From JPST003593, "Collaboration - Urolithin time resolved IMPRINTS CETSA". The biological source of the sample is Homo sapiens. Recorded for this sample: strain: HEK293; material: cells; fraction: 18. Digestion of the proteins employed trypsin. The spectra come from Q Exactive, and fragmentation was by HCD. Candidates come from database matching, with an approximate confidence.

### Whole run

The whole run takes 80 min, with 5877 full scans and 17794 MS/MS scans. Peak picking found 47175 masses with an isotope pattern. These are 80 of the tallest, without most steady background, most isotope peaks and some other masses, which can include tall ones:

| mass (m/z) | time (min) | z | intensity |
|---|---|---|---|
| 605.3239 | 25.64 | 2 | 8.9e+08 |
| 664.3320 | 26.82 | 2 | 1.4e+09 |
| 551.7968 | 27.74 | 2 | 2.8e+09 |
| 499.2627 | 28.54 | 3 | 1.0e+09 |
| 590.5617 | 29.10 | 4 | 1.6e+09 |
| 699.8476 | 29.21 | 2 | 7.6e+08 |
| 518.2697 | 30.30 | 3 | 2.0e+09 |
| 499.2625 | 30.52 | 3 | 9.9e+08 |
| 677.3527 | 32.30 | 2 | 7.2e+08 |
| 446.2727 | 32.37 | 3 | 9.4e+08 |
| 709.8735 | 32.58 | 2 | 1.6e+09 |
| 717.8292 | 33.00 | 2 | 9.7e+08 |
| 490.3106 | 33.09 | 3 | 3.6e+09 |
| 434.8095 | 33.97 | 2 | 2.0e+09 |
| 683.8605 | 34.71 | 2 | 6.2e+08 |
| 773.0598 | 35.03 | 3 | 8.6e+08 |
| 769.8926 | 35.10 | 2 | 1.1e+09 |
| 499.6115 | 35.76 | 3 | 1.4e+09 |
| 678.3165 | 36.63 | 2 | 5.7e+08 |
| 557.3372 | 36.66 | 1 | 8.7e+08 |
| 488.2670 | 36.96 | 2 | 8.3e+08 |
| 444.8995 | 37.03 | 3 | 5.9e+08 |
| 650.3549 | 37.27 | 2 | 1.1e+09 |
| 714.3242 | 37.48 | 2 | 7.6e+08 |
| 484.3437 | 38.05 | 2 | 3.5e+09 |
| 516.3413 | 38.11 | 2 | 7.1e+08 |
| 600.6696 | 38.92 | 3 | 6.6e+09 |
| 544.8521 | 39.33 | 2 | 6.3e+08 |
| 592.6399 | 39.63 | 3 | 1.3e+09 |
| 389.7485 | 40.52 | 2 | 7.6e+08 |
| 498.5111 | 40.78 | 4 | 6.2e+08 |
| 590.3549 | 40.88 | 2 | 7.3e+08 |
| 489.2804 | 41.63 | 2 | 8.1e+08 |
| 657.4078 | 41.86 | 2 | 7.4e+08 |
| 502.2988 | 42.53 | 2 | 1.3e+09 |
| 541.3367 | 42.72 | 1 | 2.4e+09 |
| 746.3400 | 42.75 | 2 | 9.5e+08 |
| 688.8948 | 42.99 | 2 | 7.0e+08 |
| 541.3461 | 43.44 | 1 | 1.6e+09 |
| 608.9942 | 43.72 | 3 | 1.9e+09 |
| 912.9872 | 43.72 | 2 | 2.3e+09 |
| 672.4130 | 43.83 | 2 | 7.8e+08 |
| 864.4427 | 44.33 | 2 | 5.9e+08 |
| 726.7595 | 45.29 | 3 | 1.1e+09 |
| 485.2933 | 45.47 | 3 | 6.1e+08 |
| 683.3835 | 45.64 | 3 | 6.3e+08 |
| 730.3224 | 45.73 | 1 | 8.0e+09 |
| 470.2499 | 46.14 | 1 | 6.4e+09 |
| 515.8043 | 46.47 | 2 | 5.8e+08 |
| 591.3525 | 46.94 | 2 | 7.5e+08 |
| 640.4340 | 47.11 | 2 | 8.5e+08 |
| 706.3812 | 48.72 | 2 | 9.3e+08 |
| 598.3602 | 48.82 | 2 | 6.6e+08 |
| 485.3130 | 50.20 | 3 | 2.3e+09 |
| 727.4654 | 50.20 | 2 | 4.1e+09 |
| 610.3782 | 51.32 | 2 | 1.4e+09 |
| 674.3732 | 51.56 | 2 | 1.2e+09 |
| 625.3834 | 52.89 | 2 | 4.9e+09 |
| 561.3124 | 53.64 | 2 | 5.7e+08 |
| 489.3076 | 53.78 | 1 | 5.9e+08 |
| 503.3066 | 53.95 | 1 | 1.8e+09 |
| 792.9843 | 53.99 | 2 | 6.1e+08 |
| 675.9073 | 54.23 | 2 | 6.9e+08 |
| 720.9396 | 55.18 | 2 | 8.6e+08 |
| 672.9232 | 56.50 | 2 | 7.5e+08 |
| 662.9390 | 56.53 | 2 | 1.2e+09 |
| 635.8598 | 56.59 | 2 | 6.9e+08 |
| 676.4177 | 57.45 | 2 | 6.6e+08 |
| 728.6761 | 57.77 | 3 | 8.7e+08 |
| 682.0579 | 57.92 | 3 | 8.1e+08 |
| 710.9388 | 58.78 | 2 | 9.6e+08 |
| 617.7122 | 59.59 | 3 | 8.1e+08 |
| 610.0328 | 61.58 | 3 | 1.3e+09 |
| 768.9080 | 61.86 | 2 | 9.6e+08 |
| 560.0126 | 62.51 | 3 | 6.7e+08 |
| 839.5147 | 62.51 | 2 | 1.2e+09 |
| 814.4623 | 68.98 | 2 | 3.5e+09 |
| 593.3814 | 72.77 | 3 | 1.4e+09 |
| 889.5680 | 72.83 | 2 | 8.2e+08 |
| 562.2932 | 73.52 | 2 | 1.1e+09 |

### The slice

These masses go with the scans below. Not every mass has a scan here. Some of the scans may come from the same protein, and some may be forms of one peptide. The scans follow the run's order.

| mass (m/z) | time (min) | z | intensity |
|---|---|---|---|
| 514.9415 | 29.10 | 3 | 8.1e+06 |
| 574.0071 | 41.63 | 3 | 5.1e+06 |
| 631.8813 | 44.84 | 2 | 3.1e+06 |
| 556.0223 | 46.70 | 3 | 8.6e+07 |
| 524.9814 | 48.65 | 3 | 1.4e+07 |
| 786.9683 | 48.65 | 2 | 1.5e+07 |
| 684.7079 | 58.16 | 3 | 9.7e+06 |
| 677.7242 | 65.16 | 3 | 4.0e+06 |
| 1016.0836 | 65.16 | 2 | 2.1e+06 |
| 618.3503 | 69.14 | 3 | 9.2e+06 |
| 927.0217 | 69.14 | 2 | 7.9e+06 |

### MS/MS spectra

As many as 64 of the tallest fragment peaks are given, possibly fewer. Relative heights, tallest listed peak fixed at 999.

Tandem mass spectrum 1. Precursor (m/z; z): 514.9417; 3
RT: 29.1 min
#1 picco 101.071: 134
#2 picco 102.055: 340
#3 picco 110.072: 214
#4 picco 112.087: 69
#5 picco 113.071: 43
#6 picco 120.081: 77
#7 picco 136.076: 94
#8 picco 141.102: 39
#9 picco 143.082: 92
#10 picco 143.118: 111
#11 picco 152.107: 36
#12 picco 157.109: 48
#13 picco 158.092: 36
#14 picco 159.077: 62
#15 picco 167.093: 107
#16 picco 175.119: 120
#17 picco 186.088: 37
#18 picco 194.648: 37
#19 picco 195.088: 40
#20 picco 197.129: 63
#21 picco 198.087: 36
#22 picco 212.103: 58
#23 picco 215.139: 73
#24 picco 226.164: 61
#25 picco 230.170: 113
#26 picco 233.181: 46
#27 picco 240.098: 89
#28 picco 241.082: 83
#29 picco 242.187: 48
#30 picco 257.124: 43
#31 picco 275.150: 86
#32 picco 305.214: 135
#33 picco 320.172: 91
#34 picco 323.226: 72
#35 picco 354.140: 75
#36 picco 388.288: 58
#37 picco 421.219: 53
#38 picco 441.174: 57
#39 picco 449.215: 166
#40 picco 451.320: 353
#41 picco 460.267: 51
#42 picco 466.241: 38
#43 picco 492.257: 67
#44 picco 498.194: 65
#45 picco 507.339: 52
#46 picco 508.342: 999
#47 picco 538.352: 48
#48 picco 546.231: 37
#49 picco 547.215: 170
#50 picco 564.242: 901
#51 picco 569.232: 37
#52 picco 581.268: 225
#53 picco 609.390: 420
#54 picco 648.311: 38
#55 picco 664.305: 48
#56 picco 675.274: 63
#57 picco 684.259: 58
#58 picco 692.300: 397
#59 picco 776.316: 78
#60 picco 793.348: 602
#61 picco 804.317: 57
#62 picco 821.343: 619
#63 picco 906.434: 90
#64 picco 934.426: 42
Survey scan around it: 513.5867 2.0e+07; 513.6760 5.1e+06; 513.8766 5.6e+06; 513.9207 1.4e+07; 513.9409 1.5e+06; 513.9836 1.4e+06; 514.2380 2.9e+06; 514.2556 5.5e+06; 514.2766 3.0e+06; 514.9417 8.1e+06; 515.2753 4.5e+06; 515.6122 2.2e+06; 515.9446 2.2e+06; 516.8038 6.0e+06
Best hit: RYEDQELTGK(tmtpro)
Confidence: 0.99
Alternative assignments: n/a
Ions assigned: imm. Q = 101.071, imm. E = 102.055, imm. R-NH3 = 112.087, imm. Y = 136.076, internal TG = 159.077, internal LT-H2O = 197.129, internal LT = 215.139, y1(2+) = 226.164, intact tag = 305.214, b2 = 320.172, a3 = 421.219, b3 = 449.215, y1 = 451.320, y2 = 508.342, b4-H2O = 546.231, b4-NH3 = 547.215, b4 = 564.242, y3 = 609.390, a5 = 664.305, b5-NH3 = 675.274, b5 = 692.300, a6 = 793.348, b6-NH3 = 804.317, b6 = 821.343, a7 = 906.434, b7 = 934.426

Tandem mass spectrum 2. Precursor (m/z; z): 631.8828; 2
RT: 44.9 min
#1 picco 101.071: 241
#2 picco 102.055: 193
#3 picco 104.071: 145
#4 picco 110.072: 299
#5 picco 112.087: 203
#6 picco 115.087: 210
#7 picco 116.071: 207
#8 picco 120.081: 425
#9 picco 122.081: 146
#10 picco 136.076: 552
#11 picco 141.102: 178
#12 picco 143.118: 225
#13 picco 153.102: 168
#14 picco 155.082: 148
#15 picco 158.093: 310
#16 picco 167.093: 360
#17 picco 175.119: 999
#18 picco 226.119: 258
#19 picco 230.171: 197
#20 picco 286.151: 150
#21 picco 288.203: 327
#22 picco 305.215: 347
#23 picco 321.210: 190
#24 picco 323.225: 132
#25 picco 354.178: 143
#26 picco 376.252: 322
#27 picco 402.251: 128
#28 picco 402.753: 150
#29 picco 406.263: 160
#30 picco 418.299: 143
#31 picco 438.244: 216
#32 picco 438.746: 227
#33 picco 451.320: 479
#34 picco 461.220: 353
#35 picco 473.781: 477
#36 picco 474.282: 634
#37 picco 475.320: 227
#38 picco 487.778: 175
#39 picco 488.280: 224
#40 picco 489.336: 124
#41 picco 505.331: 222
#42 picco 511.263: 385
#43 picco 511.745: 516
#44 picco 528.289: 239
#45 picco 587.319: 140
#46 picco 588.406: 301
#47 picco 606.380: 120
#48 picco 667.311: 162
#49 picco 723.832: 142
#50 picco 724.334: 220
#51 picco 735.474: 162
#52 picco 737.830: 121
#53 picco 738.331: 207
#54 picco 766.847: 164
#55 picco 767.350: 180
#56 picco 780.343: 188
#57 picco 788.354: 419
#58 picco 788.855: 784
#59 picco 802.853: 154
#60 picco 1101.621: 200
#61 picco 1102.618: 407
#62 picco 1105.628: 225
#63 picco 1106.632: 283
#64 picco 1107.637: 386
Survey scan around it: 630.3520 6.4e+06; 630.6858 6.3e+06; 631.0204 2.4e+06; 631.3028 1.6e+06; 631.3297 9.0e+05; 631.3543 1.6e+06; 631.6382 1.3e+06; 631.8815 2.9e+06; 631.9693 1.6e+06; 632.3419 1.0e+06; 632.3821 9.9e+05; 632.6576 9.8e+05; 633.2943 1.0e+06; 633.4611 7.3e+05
Best hit: (tmtpro)-AVLFPQQR
Confidence: 0.95
Alternative assignments: n/a
Ions assigned: imm. Q = 101.071, imm. R-NH3 = 112.087, imm. F = 120.081, y1-NH3 = 158.093, y1 = 175.119, y2-NH3 = 286.151, intact tag = 305.215, internal PQQ = 354.178, b1 = 376.252, b2 = 475.320, y4-NH3 = 511.263, y4 = 528.289, b3 = 588.406, b4 = 735.474

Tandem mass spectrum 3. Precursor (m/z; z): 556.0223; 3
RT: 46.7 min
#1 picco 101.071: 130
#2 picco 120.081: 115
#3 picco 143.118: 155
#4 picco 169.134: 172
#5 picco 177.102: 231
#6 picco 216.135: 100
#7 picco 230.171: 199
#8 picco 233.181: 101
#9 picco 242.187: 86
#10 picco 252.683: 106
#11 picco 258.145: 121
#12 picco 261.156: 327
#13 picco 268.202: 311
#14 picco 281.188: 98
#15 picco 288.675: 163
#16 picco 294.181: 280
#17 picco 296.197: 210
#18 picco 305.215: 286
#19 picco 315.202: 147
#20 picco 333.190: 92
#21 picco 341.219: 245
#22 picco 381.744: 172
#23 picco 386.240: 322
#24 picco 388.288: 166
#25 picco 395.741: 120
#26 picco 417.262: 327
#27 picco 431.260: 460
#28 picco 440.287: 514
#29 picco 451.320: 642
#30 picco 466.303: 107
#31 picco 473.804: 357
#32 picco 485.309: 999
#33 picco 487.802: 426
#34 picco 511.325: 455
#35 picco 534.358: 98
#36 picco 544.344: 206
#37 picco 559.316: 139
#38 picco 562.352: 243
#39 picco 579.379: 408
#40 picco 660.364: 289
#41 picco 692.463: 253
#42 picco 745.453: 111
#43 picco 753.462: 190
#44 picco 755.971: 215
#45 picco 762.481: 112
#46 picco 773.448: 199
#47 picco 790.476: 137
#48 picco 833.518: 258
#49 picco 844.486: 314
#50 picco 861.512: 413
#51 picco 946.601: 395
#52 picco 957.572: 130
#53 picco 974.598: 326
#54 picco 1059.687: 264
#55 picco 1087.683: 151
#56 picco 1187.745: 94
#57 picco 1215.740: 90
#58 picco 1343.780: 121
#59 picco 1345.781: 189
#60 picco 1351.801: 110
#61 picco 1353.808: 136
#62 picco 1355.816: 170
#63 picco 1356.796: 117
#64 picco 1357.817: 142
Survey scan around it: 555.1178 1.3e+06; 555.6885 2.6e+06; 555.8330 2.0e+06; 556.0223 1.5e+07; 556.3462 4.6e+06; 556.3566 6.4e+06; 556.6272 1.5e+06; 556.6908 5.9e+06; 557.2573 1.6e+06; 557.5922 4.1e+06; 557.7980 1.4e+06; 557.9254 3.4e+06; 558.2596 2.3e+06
Best hit: (tmtpro)-RDTLALLQK(tmtpro)
Confidence: 0.99
Alternative assignments: n/a
Ions assigned: imm. Q = 101.071, b2(2+) = 288.675, intact tag = 305.215, b4(2+) = 395.741, b5(2+) = 431.260, y1 = 451.320, b6(2+) = 487.802, b7(2+) = 544.344, b2-NH3 = 559.316, y2-NH3 = 562.352, y2 = 579.379, b3-NH3 = 660.364, y3 = 692.463, a4 = 762.481, b4-NH3 = 773.448, b4 = 790.476, a5 = 833.518, b5-NH3 = 844.486, b5 = 861.512, a6 = 946.601, b6-NH3 = 957.572, b6 = 974.598, a7 = 1059.687, b7 = 1087.683, y8-H2O = 1187.745, b8 = 1215.740

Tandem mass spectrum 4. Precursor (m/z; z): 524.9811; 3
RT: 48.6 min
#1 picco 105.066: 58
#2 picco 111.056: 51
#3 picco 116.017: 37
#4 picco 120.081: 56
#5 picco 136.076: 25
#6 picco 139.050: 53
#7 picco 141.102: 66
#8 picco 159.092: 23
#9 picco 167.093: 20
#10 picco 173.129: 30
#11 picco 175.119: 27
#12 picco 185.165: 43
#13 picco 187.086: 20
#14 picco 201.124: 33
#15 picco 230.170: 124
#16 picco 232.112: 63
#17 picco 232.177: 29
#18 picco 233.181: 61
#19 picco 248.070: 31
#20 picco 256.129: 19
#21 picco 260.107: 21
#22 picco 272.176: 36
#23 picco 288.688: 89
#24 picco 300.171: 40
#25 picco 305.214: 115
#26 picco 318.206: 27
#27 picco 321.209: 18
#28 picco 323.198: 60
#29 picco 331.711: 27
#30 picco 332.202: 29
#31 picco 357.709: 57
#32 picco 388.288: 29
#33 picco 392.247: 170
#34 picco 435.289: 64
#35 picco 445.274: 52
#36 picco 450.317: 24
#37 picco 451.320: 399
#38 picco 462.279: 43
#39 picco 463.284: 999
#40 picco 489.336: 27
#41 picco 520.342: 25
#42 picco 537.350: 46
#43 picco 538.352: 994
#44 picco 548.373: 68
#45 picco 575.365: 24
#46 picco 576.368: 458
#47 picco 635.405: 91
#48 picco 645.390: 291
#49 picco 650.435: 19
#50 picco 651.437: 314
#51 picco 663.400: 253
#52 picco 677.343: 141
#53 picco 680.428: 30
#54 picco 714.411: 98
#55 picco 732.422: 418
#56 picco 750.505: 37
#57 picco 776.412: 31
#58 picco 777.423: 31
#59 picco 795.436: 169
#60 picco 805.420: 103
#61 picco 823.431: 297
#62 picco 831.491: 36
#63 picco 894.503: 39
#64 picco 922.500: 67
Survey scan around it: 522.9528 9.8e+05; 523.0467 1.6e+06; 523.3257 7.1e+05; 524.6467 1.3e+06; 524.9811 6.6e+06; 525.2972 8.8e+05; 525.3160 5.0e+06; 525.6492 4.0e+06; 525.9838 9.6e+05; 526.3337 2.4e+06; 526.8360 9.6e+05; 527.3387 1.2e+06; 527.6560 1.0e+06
Best hit: (tmtpro)-SALSC(cam)VISK(tmtpro)
Confidence: 0.99
Alternative assignments: n/a
Ions assigned: internal LS-CO = 173.129, internal LS = 201.124, internal C(cam)V-CO = 232.112, internal SC(cam) = 248.070, internal C(cam)V = 260.107, intact tag = 305.214, b1 = 392.247, a2 = 435.289, b2-H2O = 445.274, y1 = 451.320, b2 = 463.284, y2-H2O = 520.342, y2 = 538.352, a3 = 548.373, b3 = 576.368, a4 = 635.405, b4-H2O = 645.390, y3 = 651.437, b4 = 663.400, y4 = 750.505, a5 = 795.436, b5-H2O = 805.420, b5 = 823.431, a6 = 894.503, b6 = 922.500

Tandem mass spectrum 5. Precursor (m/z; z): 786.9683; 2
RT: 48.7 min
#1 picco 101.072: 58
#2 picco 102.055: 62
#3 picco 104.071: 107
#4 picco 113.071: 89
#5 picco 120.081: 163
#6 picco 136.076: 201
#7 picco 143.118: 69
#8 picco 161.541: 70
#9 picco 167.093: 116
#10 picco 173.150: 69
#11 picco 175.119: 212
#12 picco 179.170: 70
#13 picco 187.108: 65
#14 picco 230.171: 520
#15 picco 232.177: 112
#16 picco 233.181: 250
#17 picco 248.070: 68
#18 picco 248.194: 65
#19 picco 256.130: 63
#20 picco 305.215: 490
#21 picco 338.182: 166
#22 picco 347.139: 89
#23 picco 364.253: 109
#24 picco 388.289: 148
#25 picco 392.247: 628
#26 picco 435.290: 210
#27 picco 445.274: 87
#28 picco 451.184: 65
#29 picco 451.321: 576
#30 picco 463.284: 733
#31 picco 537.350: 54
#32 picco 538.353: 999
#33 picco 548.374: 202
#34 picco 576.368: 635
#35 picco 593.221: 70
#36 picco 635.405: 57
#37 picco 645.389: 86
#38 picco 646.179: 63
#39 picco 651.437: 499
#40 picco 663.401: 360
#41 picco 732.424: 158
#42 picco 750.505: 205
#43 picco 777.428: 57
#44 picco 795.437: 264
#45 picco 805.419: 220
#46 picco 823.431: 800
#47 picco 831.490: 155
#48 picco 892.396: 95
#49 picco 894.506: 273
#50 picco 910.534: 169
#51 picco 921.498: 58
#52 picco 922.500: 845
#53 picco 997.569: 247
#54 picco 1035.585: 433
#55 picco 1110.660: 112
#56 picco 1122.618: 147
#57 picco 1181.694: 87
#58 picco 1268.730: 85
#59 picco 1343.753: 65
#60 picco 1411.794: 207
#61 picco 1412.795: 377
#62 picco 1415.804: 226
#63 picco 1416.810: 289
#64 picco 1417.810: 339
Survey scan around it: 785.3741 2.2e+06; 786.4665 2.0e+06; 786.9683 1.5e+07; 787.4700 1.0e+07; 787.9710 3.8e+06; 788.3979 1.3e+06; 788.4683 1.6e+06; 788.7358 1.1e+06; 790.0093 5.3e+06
Same neutral mass as scan 4, at another charge and at about the same time. Shared peaks include that scan's b3, b4, b5, b6, y1, y2, y3 and y4.
Best hit: (tmtpro)-SALSC(cam)VISK(tmtpro)
Confidence: 0.99
Alternative assignments: n/a
Ions assigned: internal SC(cam) = 248.070, intact tag = 305.215, internal SC(cam)V = 347.139, a1 = 364.253, b1 = 392.247, a2 = 435.290, b2-H2O = 445.274, y1 = 451.321, b2 = 463.284, y2 = 538.353, a3 = 548.374, b3 = 576.368, a4 = 635.405, b4-H2O = 645.389, y3 = 651.437, b4 = 663.401, y4 = 750.505, a5 = 795.437, b5-H2O = 805.419, b5 = 823.431, a6 = 894.506, y5 = 910.534, b6 = 922.500, y6 = 997.569, b7 = 1035.585, y7 = 1110.660, b8 = 1122.618, y8 = 1181.694

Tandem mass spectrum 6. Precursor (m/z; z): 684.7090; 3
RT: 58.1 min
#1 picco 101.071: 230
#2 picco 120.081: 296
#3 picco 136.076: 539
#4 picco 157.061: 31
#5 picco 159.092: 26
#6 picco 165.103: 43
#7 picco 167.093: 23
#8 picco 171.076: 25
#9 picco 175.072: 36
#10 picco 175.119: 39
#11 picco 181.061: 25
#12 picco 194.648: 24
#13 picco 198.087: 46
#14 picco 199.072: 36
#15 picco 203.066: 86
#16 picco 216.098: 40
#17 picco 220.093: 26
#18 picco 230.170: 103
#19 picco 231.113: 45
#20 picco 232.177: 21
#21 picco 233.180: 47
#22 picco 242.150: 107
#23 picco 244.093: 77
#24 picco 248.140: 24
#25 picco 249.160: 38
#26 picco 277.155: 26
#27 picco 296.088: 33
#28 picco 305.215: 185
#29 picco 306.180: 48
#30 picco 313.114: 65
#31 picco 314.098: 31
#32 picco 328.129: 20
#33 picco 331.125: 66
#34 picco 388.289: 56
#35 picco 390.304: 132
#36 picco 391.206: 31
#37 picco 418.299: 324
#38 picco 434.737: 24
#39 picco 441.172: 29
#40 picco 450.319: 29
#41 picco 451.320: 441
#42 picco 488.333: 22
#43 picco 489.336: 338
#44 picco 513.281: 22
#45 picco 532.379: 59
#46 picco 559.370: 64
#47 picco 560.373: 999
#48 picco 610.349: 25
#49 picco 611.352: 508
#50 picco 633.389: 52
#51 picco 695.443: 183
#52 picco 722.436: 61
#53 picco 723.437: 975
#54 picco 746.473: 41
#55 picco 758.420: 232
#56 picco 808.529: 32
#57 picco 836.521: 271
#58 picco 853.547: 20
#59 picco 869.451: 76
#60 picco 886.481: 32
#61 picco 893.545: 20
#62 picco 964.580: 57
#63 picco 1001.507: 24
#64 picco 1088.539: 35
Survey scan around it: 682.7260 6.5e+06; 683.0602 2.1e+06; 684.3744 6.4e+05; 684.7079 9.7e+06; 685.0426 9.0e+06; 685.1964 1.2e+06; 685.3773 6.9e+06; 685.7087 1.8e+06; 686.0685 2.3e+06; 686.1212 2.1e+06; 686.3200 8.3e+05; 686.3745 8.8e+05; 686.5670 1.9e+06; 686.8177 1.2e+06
Best hit: (tmtpro)-IAAYLQSDQFC(cam)K(tmtpro)
Confidence: 0.99
Alternative assignments: n/a
Ions assigned: imm. Q = 101.071, imm. F = 120.081, imm. Y = 136.076, internal SD-CO = 175.072, internal QS-H2O = 198.087, internal SD = 203.066, internal QS = 216.098, internal LQ = 242.150, internal DQ = 244.093, internal YL-CO = 249.160, internal YL = 277.155, intact tag = 305.215, y2(2+) = 306.180, internal QSD-H2O = 313.114, internal QSD = 331.125, a1 = 390.304, b1 = 418.299, y1 = 451.320, b2 = 489.336, a3 = 532.379, b3 = 560.373, y2 = 611.352, a4 = 695.443, b4 = 723.437, y3 = 758.420, a5 = 808.529, b5 = 836.521, y4-NH3 = 869.451, y4 = 886.481, b6 = 964.580, y5 = 1001.507, y6 = 1088.539

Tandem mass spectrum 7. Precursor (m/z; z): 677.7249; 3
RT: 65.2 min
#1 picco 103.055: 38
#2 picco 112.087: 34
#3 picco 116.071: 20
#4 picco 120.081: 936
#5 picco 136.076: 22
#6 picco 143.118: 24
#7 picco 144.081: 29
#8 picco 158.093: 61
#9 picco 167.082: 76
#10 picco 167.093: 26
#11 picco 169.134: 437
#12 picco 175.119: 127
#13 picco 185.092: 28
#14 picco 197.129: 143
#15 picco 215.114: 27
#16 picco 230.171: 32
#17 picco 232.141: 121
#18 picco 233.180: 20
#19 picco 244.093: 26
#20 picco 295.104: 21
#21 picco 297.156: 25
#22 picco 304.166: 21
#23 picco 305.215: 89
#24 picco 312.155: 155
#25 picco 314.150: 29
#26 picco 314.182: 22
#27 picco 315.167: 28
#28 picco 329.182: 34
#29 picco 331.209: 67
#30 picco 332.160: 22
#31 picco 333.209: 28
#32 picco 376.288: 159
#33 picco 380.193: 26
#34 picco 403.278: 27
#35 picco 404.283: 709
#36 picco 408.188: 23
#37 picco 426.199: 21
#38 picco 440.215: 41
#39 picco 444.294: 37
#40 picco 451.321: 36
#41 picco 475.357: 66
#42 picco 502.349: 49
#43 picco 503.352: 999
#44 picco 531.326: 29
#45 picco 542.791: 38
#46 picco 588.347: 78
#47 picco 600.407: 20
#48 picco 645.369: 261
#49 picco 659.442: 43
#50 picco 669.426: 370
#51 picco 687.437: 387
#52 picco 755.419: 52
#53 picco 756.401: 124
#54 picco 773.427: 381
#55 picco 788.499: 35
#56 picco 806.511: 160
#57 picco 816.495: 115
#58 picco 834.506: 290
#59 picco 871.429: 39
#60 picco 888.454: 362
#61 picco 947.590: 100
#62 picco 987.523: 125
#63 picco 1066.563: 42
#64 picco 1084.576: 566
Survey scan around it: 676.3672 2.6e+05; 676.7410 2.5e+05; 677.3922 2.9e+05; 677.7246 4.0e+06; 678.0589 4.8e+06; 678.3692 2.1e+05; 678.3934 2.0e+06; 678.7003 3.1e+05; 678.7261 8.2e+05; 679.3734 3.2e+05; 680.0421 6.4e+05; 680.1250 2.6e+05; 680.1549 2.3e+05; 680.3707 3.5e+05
Best hit: (tmtpro)-VVPSFLPVDQGGSLVGR
Confidence: 0.99
Alternative assignments: n/a
Ions assigned: imm. R-NH3 = 112.087, imm. F = 120.081, y1-NH3 = 158.093, internal PS-H2O = 167.082, internal VP-CO = 169.134, y1 = 175.119, internal PS = 185.092, internal VP = 197.129, y2-NH3 = 215.114, y2 = 232.141, internal DQ = 244.093, intact tag = 305.215, internal PVD = 312.155, internal PSF-H2O = 314.150, y3-NH3 = 314.182, internal GGSL = 315.167, y3 = 331.209, internal PSF = 332.160, a1 = 376.288, b1 = 404.283, internal PVDQ = 440.215, y4 = 444.294, a2 = 475.357, b2 = 503.352, y5 = 531.326, y11(2+) = 542.791, y6 = 588.347, b3 = 600.407, y7 = 645.369, a4 = 659.442, b4-H2O = 669.426, b4 = 687.437, y8-H2O = 755.419, y8-NH3 = 756.401, y8 = 773.427, a5 = 806.511, b5-H2O = 816.495, b5 = 834.506, y9-NH3 = 871.429, y9 = 888.454, b6 = 947.590, y10 = 987.523, y11-H2O = 1066.563, y11 = 1084.576

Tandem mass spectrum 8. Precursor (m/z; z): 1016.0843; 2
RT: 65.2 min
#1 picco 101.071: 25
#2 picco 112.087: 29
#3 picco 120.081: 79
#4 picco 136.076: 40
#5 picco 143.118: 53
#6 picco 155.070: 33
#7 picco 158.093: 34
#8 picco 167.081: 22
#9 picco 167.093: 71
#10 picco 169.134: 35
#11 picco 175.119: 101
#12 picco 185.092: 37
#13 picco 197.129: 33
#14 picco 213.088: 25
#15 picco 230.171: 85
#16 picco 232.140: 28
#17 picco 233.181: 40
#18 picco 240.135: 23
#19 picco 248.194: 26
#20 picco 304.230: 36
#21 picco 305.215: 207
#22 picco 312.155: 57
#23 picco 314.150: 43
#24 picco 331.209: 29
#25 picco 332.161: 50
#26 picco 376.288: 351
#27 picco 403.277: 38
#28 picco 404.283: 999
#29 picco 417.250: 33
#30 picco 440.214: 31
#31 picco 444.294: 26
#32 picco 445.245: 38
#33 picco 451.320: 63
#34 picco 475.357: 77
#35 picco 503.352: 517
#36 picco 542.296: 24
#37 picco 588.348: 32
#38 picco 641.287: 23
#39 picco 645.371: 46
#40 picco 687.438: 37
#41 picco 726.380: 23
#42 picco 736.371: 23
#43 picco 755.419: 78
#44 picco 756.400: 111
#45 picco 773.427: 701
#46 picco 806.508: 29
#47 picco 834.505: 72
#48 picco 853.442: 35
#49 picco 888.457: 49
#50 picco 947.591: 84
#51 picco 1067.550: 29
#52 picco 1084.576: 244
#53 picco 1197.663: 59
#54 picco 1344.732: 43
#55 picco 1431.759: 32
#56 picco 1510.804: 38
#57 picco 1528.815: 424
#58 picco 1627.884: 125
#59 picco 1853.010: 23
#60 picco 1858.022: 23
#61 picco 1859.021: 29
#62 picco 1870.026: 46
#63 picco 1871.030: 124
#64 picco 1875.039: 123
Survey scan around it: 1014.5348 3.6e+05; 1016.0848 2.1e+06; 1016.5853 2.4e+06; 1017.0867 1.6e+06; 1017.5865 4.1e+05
Same neutral mass as scan 7, at another charge and at about the same time. Shared peaks include scan 7's y2, y3, y4, y6, y7, y8, y9 and y11.
Best hit: (tmtpro)-VVPSFLPVDQGGSLVGR
Confidence: 0.99
Alternative assignments: n/a
Ions assigned: imm. Q = 101.071, imm. R-NH3 = 112.087, imm. F = 120.081, y1-NH3 = 158.093, internal PS-H2O = 167.081, internal VP-CO = 169.134, y1 = 175.119, internal PS = 185.092, internal VP = 197.129, y2 = 232.140, intact tag = 305.215, internal PVD = 312.155, internal PSF-H2O = 314.150, y3 = 331.209, internal PSF = 332.161, a1 = 376.288, b1 = 404.283, internal PVDQ = 440.214, y4 = 444.294, internal PSFL = 445.245, a2 = 475.357, b2 = 503.352, internal PSFLP = 542.296, y6 = 588.348, y7 = 645.371, b4 = 687.438, y8-H2O = 755.419, y8-NH3 = 756.400, y8 = 773.427, a5 = 806.508, b5 = 834.505, y9 = 888.457, b6 = 947.591, y11-NH3 = 1067.550, y11 = 1084.576, y12 = 1197.663, y13 = 1344.732, y14 = 1431.759, y15-H2O = 1510.804, y15 = 1528.815, y16 = 1627.884

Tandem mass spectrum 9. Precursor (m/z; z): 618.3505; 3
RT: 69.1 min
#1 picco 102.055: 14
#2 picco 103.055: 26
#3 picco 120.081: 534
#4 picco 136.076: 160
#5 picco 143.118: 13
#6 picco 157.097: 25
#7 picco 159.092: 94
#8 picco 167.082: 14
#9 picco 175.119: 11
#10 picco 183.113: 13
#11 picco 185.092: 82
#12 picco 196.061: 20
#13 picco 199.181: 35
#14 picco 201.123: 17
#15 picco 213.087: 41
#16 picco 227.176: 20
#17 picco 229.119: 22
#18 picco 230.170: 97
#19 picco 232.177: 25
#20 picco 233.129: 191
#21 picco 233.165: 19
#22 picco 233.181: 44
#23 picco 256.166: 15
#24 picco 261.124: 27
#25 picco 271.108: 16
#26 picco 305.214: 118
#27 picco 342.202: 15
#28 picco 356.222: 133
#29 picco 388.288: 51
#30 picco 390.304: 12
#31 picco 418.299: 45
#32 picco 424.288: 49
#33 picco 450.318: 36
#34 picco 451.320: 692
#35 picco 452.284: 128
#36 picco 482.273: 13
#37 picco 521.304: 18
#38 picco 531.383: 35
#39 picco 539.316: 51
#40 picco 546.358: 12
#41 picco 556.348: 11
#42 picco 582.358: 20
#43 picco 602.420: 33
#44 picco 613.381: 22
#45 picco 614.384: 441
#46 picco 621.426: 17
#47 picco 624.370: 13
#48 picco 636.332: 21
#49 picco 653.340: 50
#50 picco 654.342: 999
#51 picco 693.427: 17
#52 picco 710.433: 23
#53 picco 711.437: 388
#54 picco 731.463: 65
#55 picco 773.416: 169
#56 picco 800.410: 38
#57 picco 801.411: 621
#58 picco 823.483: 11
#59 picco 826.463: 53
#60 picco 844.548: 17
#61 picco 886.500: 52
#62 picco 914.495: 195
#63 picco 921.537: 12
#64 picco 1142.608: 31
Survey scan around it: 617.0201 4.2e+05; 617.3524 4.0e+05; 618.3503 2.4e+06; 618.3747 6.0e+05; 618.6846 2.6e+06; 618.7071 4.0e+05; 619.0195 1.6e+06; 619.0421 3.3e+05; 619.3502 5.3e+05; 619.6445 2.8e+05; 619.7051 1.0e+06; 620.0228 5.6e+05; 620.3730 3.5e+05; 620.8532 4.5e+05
Best hit: (tmtpro)-FSDFLLDPYK(tmtpro)
Confidence: 0.99
Alternative assignments: n/a
Ions assigned: imm. F = 120.081, imm. Y = 136.076, internal DP-CO = 185.092, internal LL-CO = 199.181, internal LD-CO = 201.123, internal DP = 213.087, internal LL = 227.176, internal LD = 229.119, internal PY-CO = 233.129, internal PY = 261.124, intact tag = 305.214, internal LLD = 342.202, y3(2+) = 356.222, a1 = 424.288, y1 = 451.320, b1 = 452.284, b2-H2O = 521.304, b2 = 539.316, y2 = 614.384, b3-H2O = 636.332, b3 = 654.342, y3-H2O = 693.427, y3 = 711.437, a4 = 773.416, b4 = 801.411, y4 = 826.463, a5 = 886.500, b5 = 914.495, y5-H2O = 921.537, b7 = 1142.608

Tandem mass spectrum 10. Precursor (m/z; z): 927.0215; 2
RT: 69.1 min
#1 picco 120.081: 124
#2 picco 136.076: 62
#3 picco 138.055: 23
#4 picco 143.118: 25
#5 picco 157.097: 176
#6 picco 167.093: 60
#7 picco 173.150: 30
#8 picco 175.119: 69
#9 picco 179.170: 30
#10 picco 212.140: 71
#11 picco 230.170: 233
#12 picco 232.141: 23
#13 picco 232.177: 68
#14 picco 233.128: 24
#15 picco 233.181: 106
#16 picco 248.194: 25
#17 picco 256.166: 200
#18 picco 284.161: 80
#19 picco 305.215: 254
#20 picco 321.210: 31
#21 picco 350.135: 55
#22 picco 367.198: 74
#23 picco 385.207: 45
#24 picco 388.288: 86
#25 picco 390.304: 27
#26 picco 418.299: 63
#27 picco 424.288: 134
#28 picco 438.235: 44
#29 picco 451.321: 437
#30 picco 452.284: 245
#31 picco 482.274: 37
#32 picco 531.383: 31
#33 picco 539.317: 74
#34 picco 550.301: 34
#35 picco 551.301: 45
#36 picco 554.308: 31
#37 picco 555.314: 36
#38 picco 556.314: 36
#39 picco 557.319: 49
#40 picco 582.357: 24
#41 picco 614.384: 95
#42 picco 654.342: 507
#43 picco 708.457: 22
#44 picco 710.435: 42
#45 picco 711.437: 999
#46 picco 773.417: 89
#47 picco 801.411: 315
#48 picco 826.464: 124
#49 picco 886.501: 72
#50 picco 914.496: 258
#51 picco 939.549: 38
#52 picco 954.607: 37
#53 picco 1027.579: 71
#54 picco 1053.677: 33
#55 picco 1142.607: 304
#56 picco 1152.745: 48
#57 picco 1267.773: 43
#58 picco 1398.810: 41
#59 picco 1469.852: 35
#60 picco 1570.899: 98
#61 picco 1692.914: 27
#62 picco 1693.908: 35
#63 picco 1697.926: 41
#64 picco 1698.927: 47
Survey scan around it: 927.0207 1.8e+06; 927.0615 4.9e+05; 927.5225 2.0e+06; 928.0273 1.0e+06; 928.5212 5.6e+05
Same neutral mass as scan 9, in a different charge state and at about the same time. The peaks in common include that scan's b3, b4, b5, b7, y1, y2, y3 and y4.
Best hit: (tmtpro)-FSDFLLDPYK(tmtpro)
Confidence: 0.99
Alternative assignments: n/a
Ions assigned: imm. F = 120.081, imm. Y = 136.076, intact tag = 305.215, internal SDF = 350.135, a1 = 424.288, y1 = 451.321, b1 = 452.284, b2 = 539.317, y2 = 614.384, b3 = 654.342, y3 = 711.437, a4 = 773.417, b4 = 801.411, y4 = 826.464, a5 = 886.501, b5 = 914.496, y5 = 939.549, b6 = 1027.579, b7 = 1142.607

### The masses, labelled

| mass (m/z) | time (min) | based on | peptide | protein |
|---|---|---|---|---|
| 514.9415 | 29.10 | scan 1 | RYEDQELTGK(tmtpro) | BAZ1B |
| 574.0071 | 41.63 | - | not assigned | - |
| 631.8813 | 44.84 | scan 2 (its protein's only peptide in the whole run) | (tmtpro)-AVLFPQQR | SRCAP (rests on one peptide) |
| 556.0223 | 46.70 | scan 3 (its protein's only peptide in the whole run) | (tmtpro)-RDTLALLQK(tmtpro) | CCDC86 (rests on one peptide) |
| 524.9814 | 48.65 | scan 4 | (tmtpro)-SALSC(cam)VISK(tmtpro) | BAZ1B |
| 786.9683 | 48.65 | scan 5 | (tmtpro)-SALSC(cam)VISK(tmtpro) | BAZ1B |
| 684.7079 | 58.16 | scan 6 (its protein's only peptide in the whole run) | (tmtpro)-IAAYLQSDQFC(cam)K(tmtpro) | GSTM3 (rests on one peptide) |
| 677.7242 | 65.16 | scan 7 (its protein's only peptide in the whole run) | (tmtpro)-VVPSFLPVDQGGSLVGR | DSG2 (rests on one peptide) |
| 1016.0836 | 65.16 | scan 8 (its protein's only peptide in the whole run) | (tmtpro)-VVPSFLPVDQGGSLVGR | DSG2 (rests on one peptide) |
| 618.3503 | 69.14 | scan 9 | (tmtpro)-FSDFLLDPYK(tmtpro) | BAZ1B |
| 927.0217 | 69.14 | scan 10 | (tmtpro)-FSDFLLDPYK(tmtpro) | BAZ1B |

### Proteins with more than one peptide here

- Scans 1, 4, 5, 9 and 10: 3 peptides of Tyrosine-protein kinase BAZ1B (BAZ1B, Q9UIG0). These scans cover residues 288-297, 493-501 and 579-588 of its 1483 residues.